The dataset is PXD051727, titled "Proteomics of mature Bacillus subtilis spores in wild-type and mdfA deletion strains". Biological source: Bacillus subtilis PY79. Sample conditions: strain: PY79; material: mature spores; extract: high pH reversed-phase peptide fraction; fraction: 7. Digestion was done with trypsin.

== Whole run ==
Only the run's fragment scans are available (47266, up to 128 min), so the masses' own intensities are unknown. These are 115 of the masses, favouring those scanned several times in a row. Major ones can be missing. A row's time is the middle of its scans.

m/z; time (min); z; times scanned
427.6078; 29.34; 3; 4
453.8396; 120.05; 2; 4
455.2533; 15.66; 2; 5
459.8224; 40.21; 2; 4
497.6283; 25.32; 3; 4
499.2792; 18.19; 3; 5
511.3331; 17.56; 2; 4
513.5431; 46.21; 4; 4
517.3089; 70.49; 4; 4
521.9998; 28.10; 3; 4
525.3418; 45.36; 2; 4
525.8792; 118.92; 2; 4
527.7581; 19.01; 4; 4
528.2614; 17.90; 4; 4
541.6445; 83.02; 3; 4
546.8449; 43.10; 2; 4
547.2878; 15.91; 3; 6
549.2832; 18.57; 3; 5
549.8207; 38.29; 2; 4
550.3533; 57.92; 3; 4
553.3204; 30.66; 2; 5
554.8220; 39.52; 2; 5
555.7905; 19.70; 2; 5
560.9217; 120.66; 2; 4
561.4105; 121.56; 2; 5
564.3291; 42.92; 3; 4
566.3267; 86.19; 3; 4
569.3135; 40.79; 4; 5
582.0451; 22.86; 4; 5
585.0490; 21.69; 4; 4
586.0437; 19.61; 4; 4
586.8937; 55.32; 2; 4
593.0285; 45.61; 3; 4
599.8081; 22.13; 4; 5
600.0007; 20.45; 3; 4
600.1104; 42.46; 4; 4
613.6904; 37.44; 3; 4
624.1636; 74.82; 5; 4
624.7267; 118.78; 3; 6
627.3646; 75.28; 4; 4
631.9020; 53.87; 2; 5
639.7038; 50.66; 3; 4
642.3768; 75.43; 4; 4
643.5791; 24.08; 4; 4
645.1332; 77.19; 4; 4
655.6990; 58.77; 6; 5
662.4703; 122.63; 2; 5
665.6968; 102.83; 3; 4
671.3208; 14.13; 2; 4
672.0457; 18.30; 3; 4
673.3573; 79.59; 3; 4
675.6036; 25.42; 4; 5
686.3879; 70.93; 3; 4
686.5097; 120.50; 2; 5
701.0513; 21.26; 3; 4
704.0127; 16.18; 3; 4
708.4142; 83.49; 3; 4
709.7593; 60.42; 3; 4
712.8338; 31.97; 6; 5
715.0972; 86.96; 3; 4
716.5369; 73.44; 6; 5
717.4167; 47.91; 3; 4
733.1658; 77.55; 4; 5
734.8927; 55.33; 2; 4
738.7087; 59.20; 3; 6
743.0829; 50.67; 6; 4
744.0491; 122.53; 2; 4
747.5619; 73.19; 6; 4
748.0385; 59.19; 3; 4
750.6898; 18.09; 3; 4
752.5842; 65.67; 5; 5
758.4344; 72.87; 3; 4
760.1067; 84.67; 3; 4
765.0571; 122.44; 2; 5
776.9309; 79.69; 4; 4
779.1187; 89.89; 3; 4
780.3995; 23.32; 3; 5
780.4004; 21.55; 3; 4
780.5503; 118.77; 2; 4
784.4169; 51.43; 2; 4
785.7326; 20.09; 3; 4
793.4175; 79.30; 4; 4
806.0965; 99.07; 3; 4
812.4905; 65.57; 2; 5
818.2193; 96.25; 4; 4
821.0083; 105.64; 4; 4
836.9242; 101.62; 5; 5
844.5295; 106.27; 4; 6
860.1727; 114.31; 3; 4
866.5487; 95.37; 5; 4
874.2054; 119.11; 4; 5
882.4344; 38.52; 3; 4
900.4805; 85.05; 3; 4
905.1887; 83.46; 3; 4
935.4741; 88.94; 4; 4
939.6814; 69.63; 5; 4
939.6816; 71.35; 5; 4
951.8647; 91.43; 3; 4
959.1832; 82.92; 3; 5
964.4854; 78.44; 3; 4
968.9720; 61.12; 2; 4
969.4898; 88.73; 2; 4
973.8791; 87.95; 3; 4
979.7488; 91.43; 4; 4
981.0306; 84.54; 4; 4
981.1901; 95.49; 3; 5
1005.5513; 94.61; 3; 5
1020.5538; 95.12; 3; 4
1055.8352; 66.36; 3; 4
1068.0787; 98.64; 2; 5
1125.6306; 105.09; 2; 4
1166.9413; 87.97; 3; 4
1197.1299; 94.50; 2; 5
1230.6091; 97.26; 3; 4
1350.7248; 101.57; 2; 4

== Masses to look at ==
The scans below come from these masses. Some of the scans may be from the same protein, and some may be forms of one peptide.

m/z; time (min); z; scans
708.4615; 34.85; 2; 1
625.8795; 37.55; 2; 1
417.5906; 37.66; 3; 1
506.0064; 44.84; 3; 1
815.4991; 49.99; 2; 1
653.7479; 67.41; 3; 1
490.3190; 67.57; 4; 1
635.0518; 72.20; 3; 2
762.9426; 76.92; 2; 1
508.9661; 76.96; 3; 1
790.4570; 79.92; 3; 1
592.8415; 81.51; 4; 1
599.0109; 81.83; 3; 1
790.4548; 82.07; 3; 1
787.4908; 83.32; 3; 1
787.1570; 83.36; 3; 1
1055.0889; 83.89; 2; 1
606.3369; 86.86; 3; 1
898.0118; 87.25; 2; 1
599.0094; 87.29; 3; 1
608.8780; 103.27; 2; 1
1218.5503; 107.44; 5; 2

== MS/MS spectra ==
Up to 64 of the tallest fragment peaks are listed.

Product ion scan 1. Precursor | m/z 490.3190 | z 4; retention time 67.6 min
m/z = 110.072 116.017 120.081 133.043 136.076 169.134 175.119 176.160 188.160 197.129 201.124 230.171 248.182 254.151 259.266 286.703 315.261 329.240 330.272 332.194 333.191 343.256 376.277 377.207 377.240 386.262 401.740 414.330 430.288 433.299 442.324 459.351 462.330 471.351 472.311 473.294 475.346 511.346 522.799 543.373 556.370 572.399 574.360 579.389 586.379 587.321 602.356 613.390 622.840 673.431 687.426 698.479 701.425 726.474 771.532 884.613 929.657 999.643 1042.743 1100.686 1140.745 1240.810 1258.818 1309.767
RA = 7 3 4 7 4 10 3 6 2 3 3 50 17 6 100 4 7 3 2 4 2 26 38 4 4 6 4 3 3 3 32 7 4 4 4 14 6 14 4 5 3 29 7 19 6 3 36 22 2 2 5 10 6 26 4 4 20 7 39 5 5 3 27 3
Best candidate: [TMT6plex]-LVC[Carbamidomethyl]VTNLK[TMT6plex]PVK[TMT6plex] (confidence 90%)
Annotation:
133.043 immonium C(cam)
230.171 tag ion
286.703 y3^2
315.261 a1
343.256 b1
376.277 y1
414.330 a2
442.324 b2
475.346 y2
572.399 y3
574.360 a3
602.356 b3
673.431 a4
701.425 b4
929.657 y4
1042.743 y5
1240.810 y7-17

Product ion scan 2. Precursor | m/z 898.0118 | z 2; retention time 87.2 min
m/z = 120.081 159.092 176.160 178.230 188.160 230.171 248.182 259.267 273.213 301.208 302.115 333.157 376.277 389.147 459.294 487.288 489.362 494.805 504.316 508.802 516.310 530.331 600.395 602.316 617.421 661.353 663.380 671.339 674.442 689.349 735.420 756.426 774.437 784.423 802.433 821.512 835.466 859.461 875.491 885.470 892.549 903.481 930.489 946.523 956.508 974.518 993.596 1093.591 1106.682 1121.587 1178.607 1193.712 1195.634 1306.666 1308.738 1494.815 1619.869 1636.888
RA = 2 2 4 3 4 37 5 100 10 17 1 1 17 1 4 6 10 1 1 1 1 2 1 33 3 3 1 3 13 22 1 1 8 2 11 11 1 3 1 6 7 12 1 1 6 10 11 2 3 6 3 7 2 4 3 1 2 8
Best candidate: [TMT6plex]-AWDSITAFGQLK[TMT6plex] (confidence 99%)
Annotation:
120.081 immonium F
159.092 immonium W
230.171 tag ion
273.213 a1
301.208 b1
302.115 int WD
333.157 int FGQ
376.277 y1
389.147 int WDS
459.294 a2
487.288 b2
489.362 y2
600.395 y3-17
602.316 b3
617.421 y3
661.353 a4
671.339 b4-18
674.442 y4
689.349 b4
774.437 a5
784.423 b5-18
802.433 b5
821.512 y5
875.491 a6
885.470 b6-18
892.549 y6
903.481 b6
946.523 a7
956.508 b7-18
974.518 b7
993.596 y7
1093.591 a8
1106.682 y8
1121.587 b8
1178.607 b9
1193.712 y9
1306.666 b10
1308.738 y10
1494.815 y11

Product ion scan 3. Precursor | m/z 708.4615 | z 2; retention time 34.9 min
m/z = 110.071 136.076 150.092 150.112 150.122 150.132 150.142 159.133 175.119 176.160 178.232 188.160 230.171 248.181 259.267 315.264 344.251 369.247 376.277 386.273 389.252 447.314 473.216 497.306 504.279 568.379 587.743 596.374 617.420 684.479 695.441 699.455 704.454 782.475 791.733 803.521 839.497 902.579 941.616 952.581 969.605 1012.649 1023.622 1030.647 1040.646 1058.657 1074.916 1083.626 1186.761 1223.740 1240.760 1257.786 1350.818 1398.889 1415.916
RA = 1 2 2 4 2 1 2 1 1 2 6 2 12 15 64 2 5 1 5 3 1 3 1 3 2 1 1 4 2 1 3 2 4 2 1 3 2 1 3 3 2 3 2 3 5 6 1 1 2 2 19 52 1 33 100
Best candidate: [TMT6plex]-RQVVSGIAK[TMT6plex] (confidence 90%)
Annotation:
230.171 tag ion
376.277 y1
386.273 b1
447.314 y2
497.306 b2-17
596.374 b3-17
617.420 y4
695.441 b4-17
699.455 parent-18^2
704.454 y5
782.475 b5-17
803.521 y6
839.497 b6-17
941.616 a7
952.581 b7-17
969.605 b7
1012.649 y8-18
1023.622 b8-17
1030.647 y8
1040.646 b8
1415.916 parent

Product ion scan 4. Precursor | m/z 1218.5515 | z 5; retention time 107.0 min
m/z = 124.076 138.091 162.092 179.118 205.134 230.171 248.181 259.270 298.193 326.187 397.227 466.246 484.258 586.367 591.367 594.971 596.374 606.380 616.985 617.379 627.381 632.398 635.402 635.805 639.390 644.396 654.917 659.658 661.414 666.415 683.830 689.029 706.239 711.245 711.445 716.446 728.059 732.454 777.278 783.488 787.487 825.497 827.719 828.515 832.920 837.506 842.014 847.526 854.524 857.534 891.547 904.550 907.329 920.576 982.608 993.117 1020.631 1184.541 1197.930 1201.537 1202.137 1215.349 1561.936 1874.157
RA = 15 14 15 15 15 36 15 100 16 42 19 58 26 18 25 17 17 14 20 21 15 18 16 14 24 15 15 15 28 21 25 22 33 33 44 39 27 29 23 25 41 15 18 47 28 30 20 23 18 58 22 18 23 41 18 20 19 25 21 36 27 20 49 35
Best candidate: none found

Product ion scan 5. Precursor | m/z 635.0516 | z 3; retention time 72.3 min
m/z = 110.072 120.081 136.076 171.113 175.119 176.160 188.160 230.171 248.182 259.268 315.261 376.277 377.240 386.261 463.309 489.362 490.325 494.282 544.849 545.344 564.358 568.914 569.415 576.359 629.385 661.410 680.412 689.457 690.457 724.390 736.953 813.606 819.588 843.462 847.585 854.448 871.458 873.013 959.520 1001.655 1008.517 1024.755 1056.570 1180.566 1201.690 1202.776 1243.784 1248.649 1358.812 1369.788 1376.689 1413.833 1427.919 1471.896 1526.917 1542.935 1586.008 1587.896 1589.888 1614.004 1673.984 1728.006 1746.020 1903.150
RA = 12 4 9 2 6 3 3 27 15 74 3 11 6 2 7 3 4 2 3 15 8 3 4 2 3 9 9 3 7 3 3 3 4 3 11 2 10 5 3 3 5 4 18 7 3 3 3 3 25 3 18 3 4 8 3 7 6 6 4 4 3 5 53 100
Best candidate: [TMT6plex]-FIK[TMT6plex]PGLEDLAVSR (confidence 99%)
Annotation:
120.081 immonium F
175.119 y1
230.171 tag ion
377.240 b1
490.325 b2
545.344 y5
819.588 a3
847.585 b3
959.520 y9
1001.655 b5
1056.570 y10
1243.784 b7
1358.812 b8
1413.833 y11
1471.896 b9
1526.917 y12
1542.935 b10
1903.150 parent

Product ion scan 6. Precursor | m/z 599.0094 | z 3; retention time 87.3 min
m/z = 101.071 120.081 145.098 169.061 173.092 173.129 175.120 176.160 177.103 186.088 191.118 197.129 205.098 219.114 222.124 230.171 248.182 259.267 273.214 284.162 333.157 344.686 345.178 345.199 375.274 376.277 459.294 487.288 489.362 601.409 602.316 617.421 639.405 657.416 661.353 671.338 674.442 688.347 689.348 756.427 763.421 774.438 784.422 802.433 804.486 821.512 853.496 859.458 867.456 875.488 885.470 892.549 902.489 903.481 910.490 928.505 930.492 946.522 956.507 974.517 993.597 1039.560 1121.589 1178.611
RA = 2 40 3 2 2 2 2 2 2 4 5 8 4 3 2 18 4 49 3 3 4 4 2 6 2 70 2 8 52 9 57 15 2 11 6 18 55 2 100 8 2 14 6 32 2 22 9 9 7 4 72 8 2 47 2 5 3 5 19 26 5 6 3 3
Same neutral mass as scan 2, in a different charge state and at about the same time. Shared peaks include that scan's b9, y1, y2, y3, y4, y5, y6 and y7.
Best candidate: [TMT6plex]-AWDSITAFGQLK[TMT6plex] (confidence 99%)
Annotation:
101.071 immonium Q
120.081 immonium F
145.098 int TA-28
173.092 int TA
177.103 int FG-28
186.088 int GQ
191.118 int AF-28
205.098 int FG
219.114 int AF
230.171 tag ion
273.214 a1
333.157 int FGQ
376.277 y1
459.294 a2
487.288 b2
489.362 y2
602.316 b3
617.421 y3
657.416 y4-17
661.353 a4
671.338 b4-18
674.442 y4
689.348 b4
774.438 a5
784.422 b5-18
802.433 b5
804.486 y5-17
821.512 y5
875.488 a6
885.470 b6-18
892.549 y6
903.481 b6
946.522 a7
956.507 b7-18
974.517 b7
993.597 y7
1121.589 b8
1178.611 b9

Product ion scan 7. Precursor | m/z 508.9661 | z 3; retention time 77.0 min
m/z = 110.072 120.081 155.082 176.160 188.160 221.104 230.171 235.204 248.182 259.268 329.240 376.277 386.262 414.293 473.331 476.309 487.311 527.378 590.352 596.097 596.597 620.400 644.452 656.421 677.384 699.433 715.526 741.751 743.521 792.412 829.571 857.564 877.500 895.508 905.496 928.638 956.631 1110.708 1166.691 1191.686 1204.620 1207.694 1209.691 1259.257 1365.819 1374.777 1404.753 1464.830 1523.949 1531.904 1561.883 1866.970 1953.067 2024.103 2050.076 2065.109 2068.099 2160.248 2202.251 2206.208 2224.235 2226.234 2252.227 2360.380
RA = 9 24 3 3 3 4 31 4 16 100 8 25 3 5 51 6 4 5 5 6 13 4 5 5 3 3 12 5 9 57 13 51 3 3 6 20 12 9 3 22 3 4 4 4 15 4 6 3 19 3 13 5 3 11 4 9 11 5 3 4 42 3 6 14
Best candidate: [TMT6plex]-VFNSDIFPK[TMT6plex] (confidence 99%)
Annotation:
120.081 immonium F
230.171 tag ion
329.240 b1
376.277 y1
473.331 y2
476.309 b2
590.352 b3
620.400 y3
677.384 b4
792.412 b5
877.500 a6
905.496 b6

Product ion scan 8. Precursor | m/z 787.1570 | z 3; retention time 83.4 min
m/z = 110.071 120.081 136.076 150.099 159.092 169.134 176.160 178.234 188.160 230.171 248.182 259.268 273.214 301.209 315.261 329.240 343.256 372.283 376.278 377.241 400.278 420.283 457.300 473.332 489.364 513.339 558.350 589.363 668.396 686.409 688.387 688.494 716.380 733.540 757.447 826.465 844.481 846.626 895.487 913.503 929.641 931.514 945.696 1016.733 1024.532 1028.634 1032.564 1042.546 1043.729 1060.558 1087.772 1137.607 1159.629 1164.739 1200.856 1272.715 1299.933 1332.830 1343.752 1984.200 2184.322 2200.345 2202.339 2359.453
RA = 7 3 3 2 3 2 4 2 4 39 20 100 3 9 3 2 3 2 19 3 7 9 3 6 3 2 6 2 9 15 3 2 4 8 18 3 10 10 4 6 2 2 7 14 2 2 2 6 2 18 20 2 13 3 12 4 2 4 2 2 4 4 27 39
Best candidate: [TMT6plex]-AVGTQASSEVIAAVLK[TMT6plex]K[TMT6plex] (confidence 99%)
Annotation:
230.171 tag ion
273.214 a1
301.209 b1
372.283 a2
376.278 y1
400.278 b2
457.300 b3
558.350 b4
668.396 b5-18
686.409 b5
733.540 y2
757.447 b6
826.465 b7-18
844.481 b7
846.626 y3
913.503 b8-18
931.514 b8
945.696 y4
1016.733 y5
1032.564 a9
1042.546 b9-18
1060.558 b9
1087.772 y6
1159.629 b10
1200.856 y7
1272.715 b11
1299.933 y8
1343.752 b12
1984.200 b16

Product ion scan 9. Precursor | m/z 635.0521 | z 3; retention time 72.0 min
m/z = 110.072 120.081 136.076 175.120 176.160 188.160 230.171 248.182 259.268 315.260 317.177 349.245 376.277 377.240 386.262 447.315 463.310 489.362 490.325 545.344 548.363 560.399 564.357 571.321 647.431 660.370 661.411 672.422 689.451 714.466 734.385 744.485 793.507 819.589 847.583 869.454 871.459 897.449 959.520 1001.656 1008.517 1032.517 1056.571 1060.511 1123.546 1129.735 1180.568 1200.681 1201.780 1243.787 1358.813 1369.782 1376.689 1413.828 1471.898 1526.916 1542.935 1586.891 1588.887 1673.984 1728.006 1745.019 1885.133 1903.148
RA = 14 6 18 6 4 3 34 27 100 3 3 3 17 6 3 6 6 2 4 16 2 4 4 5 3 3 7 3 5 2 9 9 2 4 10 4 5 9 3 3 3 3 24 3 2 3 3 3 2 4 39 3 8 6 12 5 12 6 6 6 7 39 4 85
The same precursor as scan 5 and at about the same time. Recurring here: that scan's b9, b10, y1, y5, y9, y10, y11 and y12.
Best candidate: [TMT6plex]-FIK[TMT6plex]PGLEDLAVSR (confidence 99%)
Annotation:
120.081 immonium F
175.120 y1
230.171 tag ion
349.245 a1
377.240 b1
490.325 b2
545.344 y5
660.370 y6
819.589 a3
847.583 b3
959.520 y9
1001.656 b5
1056.571 y10
1243.787 b7
1358.813 b8
1413.828 y11
1471.898 b9
1526.916 y12
1542.935 b10
1903.148 parent

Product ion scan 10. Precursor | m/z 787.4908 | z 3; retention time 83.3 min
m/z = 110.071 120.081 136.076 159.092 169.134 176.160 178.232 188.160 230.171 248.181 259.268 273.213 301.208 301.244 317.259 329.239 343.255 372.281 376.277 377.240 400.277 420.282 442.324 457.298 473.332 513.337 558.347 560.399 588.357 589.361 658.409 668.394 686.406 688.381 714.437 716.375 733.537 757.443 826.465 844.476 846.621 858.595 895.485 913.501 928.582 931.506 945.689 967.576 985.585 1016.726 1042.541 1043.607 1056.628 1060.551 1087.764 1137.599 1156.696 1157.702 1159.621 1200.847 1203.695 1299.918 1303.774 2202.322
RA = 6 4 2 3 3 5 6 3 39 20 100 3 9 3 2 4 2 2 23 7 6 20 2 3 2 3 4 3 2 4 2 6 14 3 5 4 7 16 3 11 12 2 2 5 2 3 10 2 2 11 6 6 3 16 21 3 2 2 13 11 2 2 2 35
Best candidate: [TMT6plex]-AVGTQASSEVIAAVLK[TMT6plex]K[TMT6plex] with an M+1 precursor (confidence 99%)
Annotation:
230.171 tag ion
273.213 a1
301.208 b1
372.281 a2
376.277 y1
400.277 b2
457.298 b3
558.347 b4
658.409 a5
668.394 b5-18
686.406 b5
733.537 y2
757.443 b6
826.465 b7-18
844.476 b7
846.621 y3
913.501 b8-18
931.506 b8
945.689 y4
1016.726 y5
1042.541 b9-18
1060.551 b9
1087.764 y6
1159.621 b10
1200.847 y7
1299.918 y8

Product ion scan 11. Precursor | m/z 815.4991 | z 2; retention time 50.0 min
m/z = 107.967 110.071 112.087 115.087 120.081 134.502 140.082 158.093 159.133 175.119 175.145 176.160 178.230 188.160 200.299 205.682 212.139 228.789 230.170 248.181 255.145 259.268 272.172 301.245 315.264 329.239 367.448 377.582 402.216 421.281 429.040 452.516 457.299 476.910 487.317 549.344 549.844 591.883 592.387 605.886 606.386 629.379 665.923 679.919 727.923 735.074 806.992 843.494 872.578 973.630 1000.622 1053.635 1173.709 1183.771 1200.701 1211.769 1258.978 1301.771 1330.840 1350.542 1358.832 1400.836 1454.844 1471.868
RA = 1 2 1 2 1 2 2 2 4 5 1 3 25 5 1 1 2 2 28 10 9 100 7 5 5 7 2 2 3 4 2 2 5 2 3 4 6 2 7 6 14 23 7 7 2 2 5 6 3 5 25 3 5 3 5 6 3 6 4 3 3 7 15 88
Best candidate: [TMT6plex]-VQK[TMT6plex]GEPLFPR with an M+1 precursor (confidence 99%)
Annotation:
112.087 immonium R-17
120.081 immonium F
158.093 y1-17
175.119 y1
230.170 tag ion
255.145 y2-17
272.172 y2
301.245 a1
329.239 b1
402.216 y3-17
457.299 b2
549.344 b6^2
549.844 b6^2 isotope
605.886 b7^2
606.386 b7^2 isotope
629.379 y5
1000.622 b5

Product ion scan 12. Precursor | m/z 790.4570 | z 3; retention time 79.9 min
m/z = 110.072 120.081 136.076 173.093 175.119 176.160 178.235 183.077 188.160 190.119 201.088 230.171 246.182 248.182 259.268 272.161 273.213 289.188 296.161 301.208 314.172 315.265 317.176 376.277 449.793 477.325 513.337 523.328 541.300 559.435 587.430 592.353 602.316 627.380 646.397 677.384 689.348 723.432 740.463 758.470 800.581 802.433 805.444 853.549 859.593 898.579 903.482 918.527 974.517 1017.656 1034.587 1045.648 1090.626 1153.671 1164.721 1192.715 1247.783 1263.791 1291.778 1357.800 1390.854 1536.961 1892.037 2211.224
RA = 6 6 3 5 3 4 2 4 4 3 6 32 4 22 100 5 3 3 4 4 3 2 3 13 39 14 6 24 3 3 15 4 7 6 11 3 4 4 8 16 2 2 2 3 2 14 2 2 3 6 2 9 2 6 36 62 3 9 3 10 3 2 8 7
Best candidate: [TMT6plex]-AWDSITAFGQLK[TMT6plex]DTK[TMT6plex] with an M+1 precursor (confidence 98%)
Annotation:
120.081 immonium F
230.171 tag ion
273.213 a1
301.208 b1
376.277 y1
477.325 y2
592.353 y3
602.316 b3
689.348 b4
802.433 b5
903.482 b6
974.517 b7
1034.587 y14^2
1247.783 y7
1892.037 b13

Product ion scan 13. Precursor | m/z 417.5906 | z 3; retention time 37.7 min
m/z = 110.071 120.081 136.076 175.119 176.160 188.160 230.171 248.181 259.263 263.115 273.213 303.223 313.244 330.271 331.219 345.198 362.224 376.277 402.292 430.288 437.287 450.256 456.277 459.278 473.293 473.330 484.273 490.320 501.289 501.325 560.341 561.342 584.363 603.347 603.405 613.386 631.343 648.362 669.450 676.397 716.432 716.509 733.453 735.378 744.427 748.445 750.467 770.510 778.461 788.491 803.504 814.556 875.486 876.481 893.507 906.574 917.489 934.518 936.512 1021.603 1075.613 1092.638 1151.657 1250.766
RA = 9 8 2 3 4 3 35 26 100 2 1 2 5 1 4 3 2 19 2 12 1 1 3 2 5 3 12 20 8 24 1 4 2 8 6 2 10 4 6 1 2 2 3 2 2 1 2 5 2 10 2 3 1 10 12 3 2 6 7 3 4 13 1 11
Best candidate: [TMT6plex]-TVAM[Oxidation]INK[TMT6plex] (confidence 99%)
Annotation:
230.171 tag ion
303.223 a1
331.219 b1
376.277 y1
402.292 a2
430.288 b2
473.293 y2-17
473.330 a3
490.320 y2
501.325 b3
584.363 b4-64
603.405 y3
648.362 b4
875.486 b6
1250.766 parent

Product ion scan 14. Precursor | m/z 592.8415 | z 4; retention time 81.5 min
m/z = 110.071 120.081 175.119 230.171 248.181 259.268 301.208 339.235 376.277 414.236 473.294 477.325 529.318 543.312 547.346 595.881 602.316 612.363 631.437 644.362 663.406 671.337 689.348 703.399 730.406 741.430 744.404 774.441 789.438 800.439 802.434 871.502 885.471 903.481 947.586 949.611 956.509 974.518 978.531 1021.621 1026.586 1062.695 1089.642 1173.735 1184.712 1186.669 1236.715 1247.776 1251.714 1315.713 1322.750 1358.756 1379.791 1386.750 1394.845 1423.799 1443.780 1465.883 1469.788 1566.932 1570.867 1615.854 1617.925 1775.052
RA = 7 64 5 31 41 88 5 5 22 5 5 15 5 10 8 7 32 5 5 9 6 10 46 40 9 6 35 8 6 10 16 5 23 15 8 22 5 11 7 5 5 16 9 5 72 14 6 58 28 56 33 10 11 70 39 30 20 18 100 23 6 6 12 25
Relative to scan 2, this peptide measures about 573.33 Da heavier. Shared peaks include that scan's b1, b3, b4, b5, b6, b7 and y1. Moved by the same mass: that scan's y2 to 1062.695 (y5 here), y4 to 1247.776 (y7 here), y5 to 1394.845 (y8 here), y6 to 1465.883 (y9 here), y7 to 1566.932 (y10 here).
Best candidate: [TMT6plex]-AWDSITAFGQLK[TMT6plex]DTK[TMT6plex] (confidence 99%)
Annotation:
120.081 immonium F
230.171 tag ion
301.208 b1
376.277 y1
477.325 y2
595.881 y6^2
602.316 b3
671.337 b4-18
689.348 b4
774.441 a5
802.434 b5
885.471 b6-18
903.481 b6
949.611 y4
956.509 b7-18
974.518 b7
1062.695 y5
1173.735 y6-17
1247.776 y7
1394.845 y8
1465.883 y9
1566.932 y10

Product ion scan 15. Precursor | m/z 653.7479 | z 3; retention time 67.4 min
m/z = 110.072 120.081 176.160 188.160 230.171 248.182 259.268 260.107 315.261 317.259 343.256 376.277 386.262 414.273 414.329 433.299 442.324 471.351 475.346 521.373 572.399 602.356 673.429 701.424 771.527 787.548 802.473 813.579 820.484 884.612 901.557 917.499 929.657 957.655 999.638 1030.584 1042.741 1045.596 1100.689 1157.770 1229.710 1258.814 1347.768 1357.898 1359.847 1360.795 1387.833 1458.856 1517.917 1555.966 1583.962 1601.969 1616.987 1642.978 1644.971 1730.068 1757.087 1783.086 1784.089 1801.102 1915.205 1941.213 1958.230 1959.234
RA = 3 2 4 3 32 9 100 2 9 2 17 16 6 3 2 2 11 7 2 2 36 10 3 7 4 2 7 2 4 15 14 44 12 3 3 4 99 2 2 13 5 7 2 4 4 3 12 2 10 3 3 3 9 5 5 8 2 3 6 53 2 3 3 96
Against scan 1, this peptide measures about 0.97 Da heavier. The peaks in common include scan 1's b2, b3, b4, y1, y2, y3, y4 and y5.
Best candidate: [TMT6plex]-LVC[Carbamidomethyl]VTN[Deamidated]LK[TMT6plex]PVK[TMT6plex] (confidence 99%)
Annotation:
230.171 tag ion
260.107 int VC[Carbamidomethyl]
315.261 a1
343.256 b1
376.277 y1
414.329 a2
442.324 b2
471.351 int LK[TMT6plex]
475.346 y2
572.399 y3
602.356 b3
673.429 a4
701.424 b4
802.473 b5
917.499 b6
929.657 y4
1030.584 b7
1042.741 y5
1157.770 y6
1258.814 y7
1357.898 y8
1359.847 a8
1387.833 b8
1517.917 y9
1555.966 a10
1583.962 b10
1616.987 y10
1959.234 parent

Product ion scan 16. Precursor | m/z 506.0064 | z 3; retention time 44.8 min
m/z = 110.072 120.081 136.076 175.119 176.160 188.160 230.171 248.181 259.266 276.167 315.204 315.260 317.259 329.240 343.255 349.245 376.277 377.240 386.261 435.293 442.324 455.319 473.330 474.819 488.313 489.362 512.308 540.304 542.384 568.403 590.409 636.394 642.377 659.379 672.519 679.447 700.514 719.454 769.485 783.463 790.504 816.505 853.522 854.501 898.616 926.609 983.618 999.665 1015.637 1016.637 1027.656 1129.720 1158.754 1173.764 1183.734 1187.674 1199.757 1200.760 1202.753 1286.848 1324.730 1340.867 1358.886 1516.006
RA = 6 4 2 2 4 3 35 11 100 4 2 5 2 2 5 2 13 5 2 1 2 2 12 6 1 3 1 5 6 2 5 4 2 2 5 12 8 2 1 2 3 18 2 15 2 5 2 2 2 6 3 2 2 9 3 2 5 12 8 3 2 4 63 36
Best candidate: [TMT6plex]-IK[TMT6plex]PETLK[TMT6plex] (confidence 99%)
Annotation:
230.171 tag ion
315.260 a1
343.255 b1
376.277 y1
489.362 y2
590.409 y3
672.519 a2
700.514 b2
719.454 y4
816.505 y5
898.616 a4
926.609 b4
999.665 a5
1027.656 b5
1173.764 y6
1516.006 parent

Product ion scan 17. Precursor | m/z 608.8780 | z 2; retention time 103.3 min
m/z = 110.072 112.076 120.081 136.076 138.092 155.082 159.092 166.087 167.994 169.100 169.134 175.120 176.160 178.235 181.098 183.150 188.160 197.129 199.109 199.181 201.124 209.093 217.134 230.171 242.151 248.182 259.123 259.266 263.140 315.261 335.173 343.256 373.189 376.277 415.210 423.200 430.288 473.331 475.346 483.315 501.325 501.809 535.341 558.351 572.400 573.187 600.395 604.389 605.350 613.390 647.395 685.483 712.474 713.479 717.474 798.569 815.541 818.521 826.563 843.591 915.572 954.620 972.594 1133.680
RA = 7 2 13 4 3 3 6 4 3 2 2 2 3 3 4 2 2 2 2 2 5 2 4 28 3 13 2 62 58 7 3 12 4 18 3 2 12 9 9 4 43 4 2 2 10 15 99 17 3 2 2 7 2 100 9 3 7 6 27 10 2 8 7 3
Best candidate: [TMT6plex]-ISAVLLQPF (confidence 99%)
Annotation:
120.081 immonium F
166.087 y1
230.171 tag ion
242.151 int LQ
263.140 y2
315.261 a1
343.256 b1
373.189 y3-18
430.288 b2
473.331 a3
483.315 b3-18
501.325 b3
572.400 a4
600.395 b4
685.483 a5
713.479 b5
798.569 a6
826.563 b6
954.620 b7

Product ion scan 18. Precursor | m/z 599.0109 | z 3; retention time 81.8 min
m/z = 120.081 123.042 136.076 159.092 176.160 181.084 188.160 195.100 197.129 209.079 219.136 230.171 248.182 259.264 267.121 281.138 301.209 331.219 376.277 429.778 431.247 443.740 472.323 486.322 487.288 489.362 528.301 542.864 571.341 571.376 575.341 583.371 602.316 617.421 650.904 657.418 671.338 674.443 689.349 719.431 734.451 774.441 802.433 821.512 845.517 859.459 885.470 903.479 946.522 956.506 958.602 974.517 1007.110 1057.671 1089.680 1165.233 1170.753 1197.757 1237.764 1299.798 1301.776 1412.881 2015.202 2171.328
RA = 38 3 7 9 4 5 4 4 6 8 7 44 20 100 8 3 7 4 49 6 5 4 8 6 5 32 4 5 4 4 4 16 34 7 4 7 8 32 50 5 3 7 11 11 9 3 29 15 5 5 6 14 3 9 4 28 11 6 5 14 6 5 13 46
The same neutral mass as scan 2, in a different charge state, but 5 min earlier. Shared peaks include that scan's b5, b6, b7, y1, y2, y3, y4 and y5.
Best candidate: [TMT6plex]-AWDSITAFGQLK[TMT6plex] (confidence 99%)
Annotation:
120.081 immonium F
159.092 immonium W
230.171 tag ion
301.209 b1
376.277 y1
487.288 b2
489.362 y2
602.316 b3
617.421 y3
657.418 y4-17
671.338 b4-18
674.443 y4
689.349 b4
774.441 a5
802.433 b5
821.512 y5
885.470 b6-18
903.479 b6
946.522 a7
956.506 b7-18
974.517 b7

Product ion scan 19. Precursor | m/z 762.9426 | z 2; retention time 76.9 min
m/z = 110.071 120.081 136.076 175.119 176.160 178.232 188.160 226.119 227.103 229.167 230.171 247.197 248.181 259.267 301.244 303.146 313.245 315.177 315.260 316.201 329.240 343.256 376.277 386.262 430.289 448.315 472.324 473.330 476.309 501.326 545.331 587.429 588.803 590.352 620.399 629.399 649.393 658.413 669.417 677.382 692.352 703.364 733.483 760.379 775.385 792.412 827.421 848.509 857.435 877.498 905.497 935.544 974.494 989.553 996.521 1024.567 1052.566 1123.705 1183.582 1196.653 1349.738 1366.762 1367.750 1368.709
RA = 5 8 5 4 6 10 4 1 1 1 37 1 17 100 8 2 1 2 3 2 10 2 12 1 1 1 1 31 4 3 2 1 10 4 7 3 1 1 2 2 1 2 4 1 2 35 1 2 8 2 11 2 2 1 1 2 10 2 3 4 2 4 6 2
The same neutral mass as scan 7, at another charge and at about the same time. Recurring here: scan 7's b2, b3, b4, b5, b6, y1, y2 and y3.
Best candidate: [TMT6plex]-VFNSDIFPK[TMT6plex] (confidence 99%)
Annotation:
120.081 immonium F
230.171 tag ion
301.244 a1
329.240 b1
376.277 y1
448.315 a2
473.330 y2
476.309 b2
590.352 b3
620.399 y3
649.393 a4
677.382 b4
733.483 y4
775.385 b5-17
792.412 b5
848.509 y5
877.498 a6
905.497 b6
935.544 y6
1024.567 a7
1052.566 b7
1196.653 y8

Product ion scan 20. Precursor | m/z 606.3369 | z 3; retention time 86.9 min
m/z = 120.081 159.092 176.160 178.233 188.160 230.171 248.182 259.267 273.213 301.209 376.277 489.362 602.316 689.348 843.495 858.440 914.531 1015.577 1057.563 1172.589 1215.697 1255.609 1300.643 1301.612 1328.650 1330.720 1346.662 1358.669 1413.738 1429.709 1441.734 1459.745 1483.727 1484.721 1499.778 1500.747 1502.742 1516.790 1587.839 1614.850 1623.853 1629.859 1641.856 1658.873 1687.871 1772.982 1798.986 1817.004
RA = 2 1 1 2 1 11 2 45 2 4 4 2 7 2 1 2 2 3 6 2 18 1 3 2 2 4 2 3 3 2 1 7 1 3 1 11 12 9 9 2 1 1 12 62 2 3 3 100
Best candidate: unknown

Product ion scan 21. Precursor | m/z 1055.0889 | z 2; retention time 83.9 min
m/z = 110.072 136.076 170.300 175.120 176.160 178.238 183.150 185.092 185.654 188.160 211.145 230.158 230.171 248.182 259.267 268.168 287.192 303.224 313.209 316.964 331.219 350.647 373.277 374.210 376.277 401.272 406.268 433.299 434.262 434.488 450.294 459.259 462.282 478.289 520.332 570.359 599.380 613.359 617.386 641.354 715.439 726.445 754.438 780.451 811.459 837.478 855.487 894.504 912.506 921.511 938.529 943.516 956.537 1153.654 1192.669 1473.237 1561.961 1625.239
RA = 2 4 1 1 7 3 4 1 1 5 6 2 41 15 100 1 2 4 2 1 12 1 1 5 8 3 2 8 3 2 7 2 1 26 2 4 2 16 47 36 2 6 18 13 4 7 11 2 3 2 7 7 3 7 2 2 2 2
Best candidate: [TMT6plex]-TFYITTPIYYPSGK[TMT6plex] (confidence 99%)
Annotation:
136.076 immonium Y
183.150 int PI-28
185.092 int PS
211.145 int PI
230.171 tag ion
303.224 a1
331.219 b1
374.210 int PIY
376.277 y1
433.299 y2
450.294 a2
478.289 b2
520.332 y3
599.380 y4-18
613.359 a3
617.386 y4
641.354 b3
726.445 a4
754.438 b4
780.451 y5
837.478 b5-18
855.487 b5
938.529 b6-18
943.516 y6
956.537 b6
1153.654 y8

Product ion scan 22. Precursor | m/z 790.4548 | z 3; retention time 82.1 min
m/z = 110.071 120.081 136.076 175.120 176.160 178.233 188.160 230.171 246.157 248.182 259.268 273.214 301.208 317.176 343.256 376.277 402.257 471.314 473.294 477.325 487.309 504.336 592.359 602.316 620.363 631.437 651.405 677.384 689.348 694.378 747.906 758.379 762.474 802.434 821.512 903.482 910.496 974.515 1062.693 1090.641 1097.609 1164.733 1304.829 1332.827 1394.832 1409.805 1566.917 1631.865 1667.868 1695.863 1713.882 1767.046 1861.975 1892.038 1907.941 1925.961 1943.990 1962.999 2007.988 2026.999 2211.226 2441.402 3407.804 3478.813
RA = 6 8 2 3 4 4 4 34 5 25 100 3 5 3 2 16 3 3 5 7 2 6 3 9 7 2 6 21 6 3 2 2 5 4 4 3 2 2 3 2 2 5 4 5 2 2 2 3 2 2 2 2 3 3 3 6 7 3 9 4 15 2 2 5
Best candidate: [TMT6plex]-AWDSITAFGQLK[TMT6plex]DTK[TMT6plex] with an M+1 precursor (confidence 99%)
Annotation:
120.081 immonium F
230.171 tag ion
273.214 a1
301.208 b1
376.277 y1
477.325 y2
592.359 y3
602.316 b3
689.348 b4
802.434 b5
903.482 b6
974.515 b7
1062.693 y5
1394.832 y8
1566.917 y10
1767.046 y12
1892.038 b13

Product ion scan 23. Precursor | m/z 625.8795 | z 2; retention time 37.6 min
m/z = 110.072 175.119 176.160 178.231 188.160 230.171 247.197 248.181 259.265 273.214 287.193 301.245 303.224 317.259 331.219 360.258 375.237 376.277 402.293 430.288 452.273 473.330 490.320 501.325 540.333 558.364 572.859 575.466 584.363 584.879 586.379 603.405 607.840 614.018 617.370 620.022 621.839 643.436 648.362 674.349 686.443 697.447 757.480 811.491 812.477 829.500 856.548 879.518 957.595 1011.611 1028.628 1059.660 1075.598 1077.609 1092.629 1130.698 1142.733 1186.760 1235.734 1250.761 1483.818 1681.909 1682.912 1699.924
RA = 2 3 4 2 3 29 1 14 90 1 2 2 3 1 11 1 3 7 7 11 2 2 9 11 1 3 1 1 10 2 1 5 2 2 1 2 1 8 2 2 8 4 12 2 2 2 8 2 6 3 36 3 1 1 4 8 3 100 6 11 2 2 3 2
The same neutral mass as scan 13, at another charge and at about the same time. Shared peaks include scan 13's b1, b2, b3, b4, y1, y2 and y3.
Best candidate: [TMT6plex]-TVAM[Oxidation]INK[TMT6plex] (confidence 90%)
Annotation:
230.171 tag ion
303.224 a1
331.219 b1
376.277 y1
402.293 a2
430.288 b2
473.330 a3
490.320 y2
501.325 b3
584.363 b4-64
586.379 y3-17
603.405 y3
617.370 parent-17^2
648.362 b4
686.443 y4-64
697.447 b5-64
757.480 y5-64
811.491 b6-64
856.548 y6-64
1250.761 parent

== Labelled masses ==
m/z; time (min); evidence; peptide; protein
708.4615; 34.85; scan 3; [TMT6plex]-RQVVSGIAK[TMT6plex]; metG
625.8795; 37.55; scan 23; [TMT6plex]-TVAM[Oxidation]INK[TMT6plex]; metG
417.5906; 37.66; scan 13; [TMT6plex]-TVAM[Oxidation]INK[TMT6plex]; metG
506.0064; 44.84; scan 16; [TMT6plex]-IK[TMT6plex]PETLK[TMT6plex]; bdbD
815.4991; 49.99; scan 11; [TMT6plex]-VQK[TMT6plex]GEPLFPR with an M+1 precursor; metG
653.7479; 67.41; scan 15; [TMT6plex]-LVC[Carbamidomethyl]VTN[Deamidated]LK[TMT6plex]PVK[TMT6plex]; metG
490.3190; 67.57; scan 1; [TMT6plex]-LVC[Carbamidomethyl]VTNLK[TMT6plex]PVK[TMT6plex]; metG
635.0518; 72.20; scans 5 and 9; [TMT6plex]-FIK[TMT6plex]PGLEDLAVSR; metG
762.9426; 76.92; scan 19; [TMT6plex]-VFNSDIFPK[TMT6plex]; bdbD
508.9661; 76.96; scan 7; [TMT6plex]-VFNSDIFPK[TMT6plex]; bdbD
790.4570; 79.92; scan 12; [TMT6plex]-AWDSITAFGQLK[TMT6plex]DTK[TMT6plex] with an M+1 precursor; metG
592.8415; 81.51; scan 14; [TMT6plex]-AWDSITAFGQLK[TMT6plex]DTK[TMT6plex]; metG
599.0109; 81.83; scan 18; [TMT6plex]-AWDSITAFGQLK[TMT6plex]; metG
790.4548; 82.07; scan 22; [TMT6plex]-AWDSITAFGQLK[TMT6plex]DTK[TMT6plex] with an M+1 precursor; metG
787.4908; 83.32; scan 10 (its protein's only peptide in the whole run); [TMT6plex]-AVGTQASSEVIAAVLK[TMT6plex]K[TMT6plex] with an M+1 precursor; tlpC (rests on one peptide)
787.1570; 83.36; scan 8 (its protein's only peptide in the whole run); [TMT6plex]-AVGTQASSEVIAAVLK[TMT6plex]K[TMT6plex]; tlpC (rests on one peptide)
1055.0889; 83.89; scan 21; [TMT6plex]-TFYITTPIYYPSGK[TMT6plex]; metG
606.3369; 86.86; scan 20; no label; -
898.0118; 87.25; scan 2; [TMT6plex]-AWDSITAFGQLK[TMT6plex]; metG
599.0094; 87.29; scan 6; [TMT6plex]-AWDSITAFGQLK[TMT6plex]; metG
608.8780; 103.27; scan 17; [TMT6plex]-ISAVLLQPF; metG
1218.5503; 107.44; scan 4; no label; -

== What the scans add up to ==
- Scans 1, 2, 3, 5, 6, 9, 11, 12, 13, 14, 15, 17, 18, 21, 22 and 23: 9 peptides of Methionine--tRNA ligase (metG, P37465). These scans cover residues 7-20, 208-220, 374-380, 469-477, 498-522, 599-607 and 619-629 of its 664 residues.
- Scans 7, 16 and 19: 2 peptides of Disulfide bond formation protein D (bdbD, O32218). These scans cover residues 74-82 and 159-165 of its 222 residues.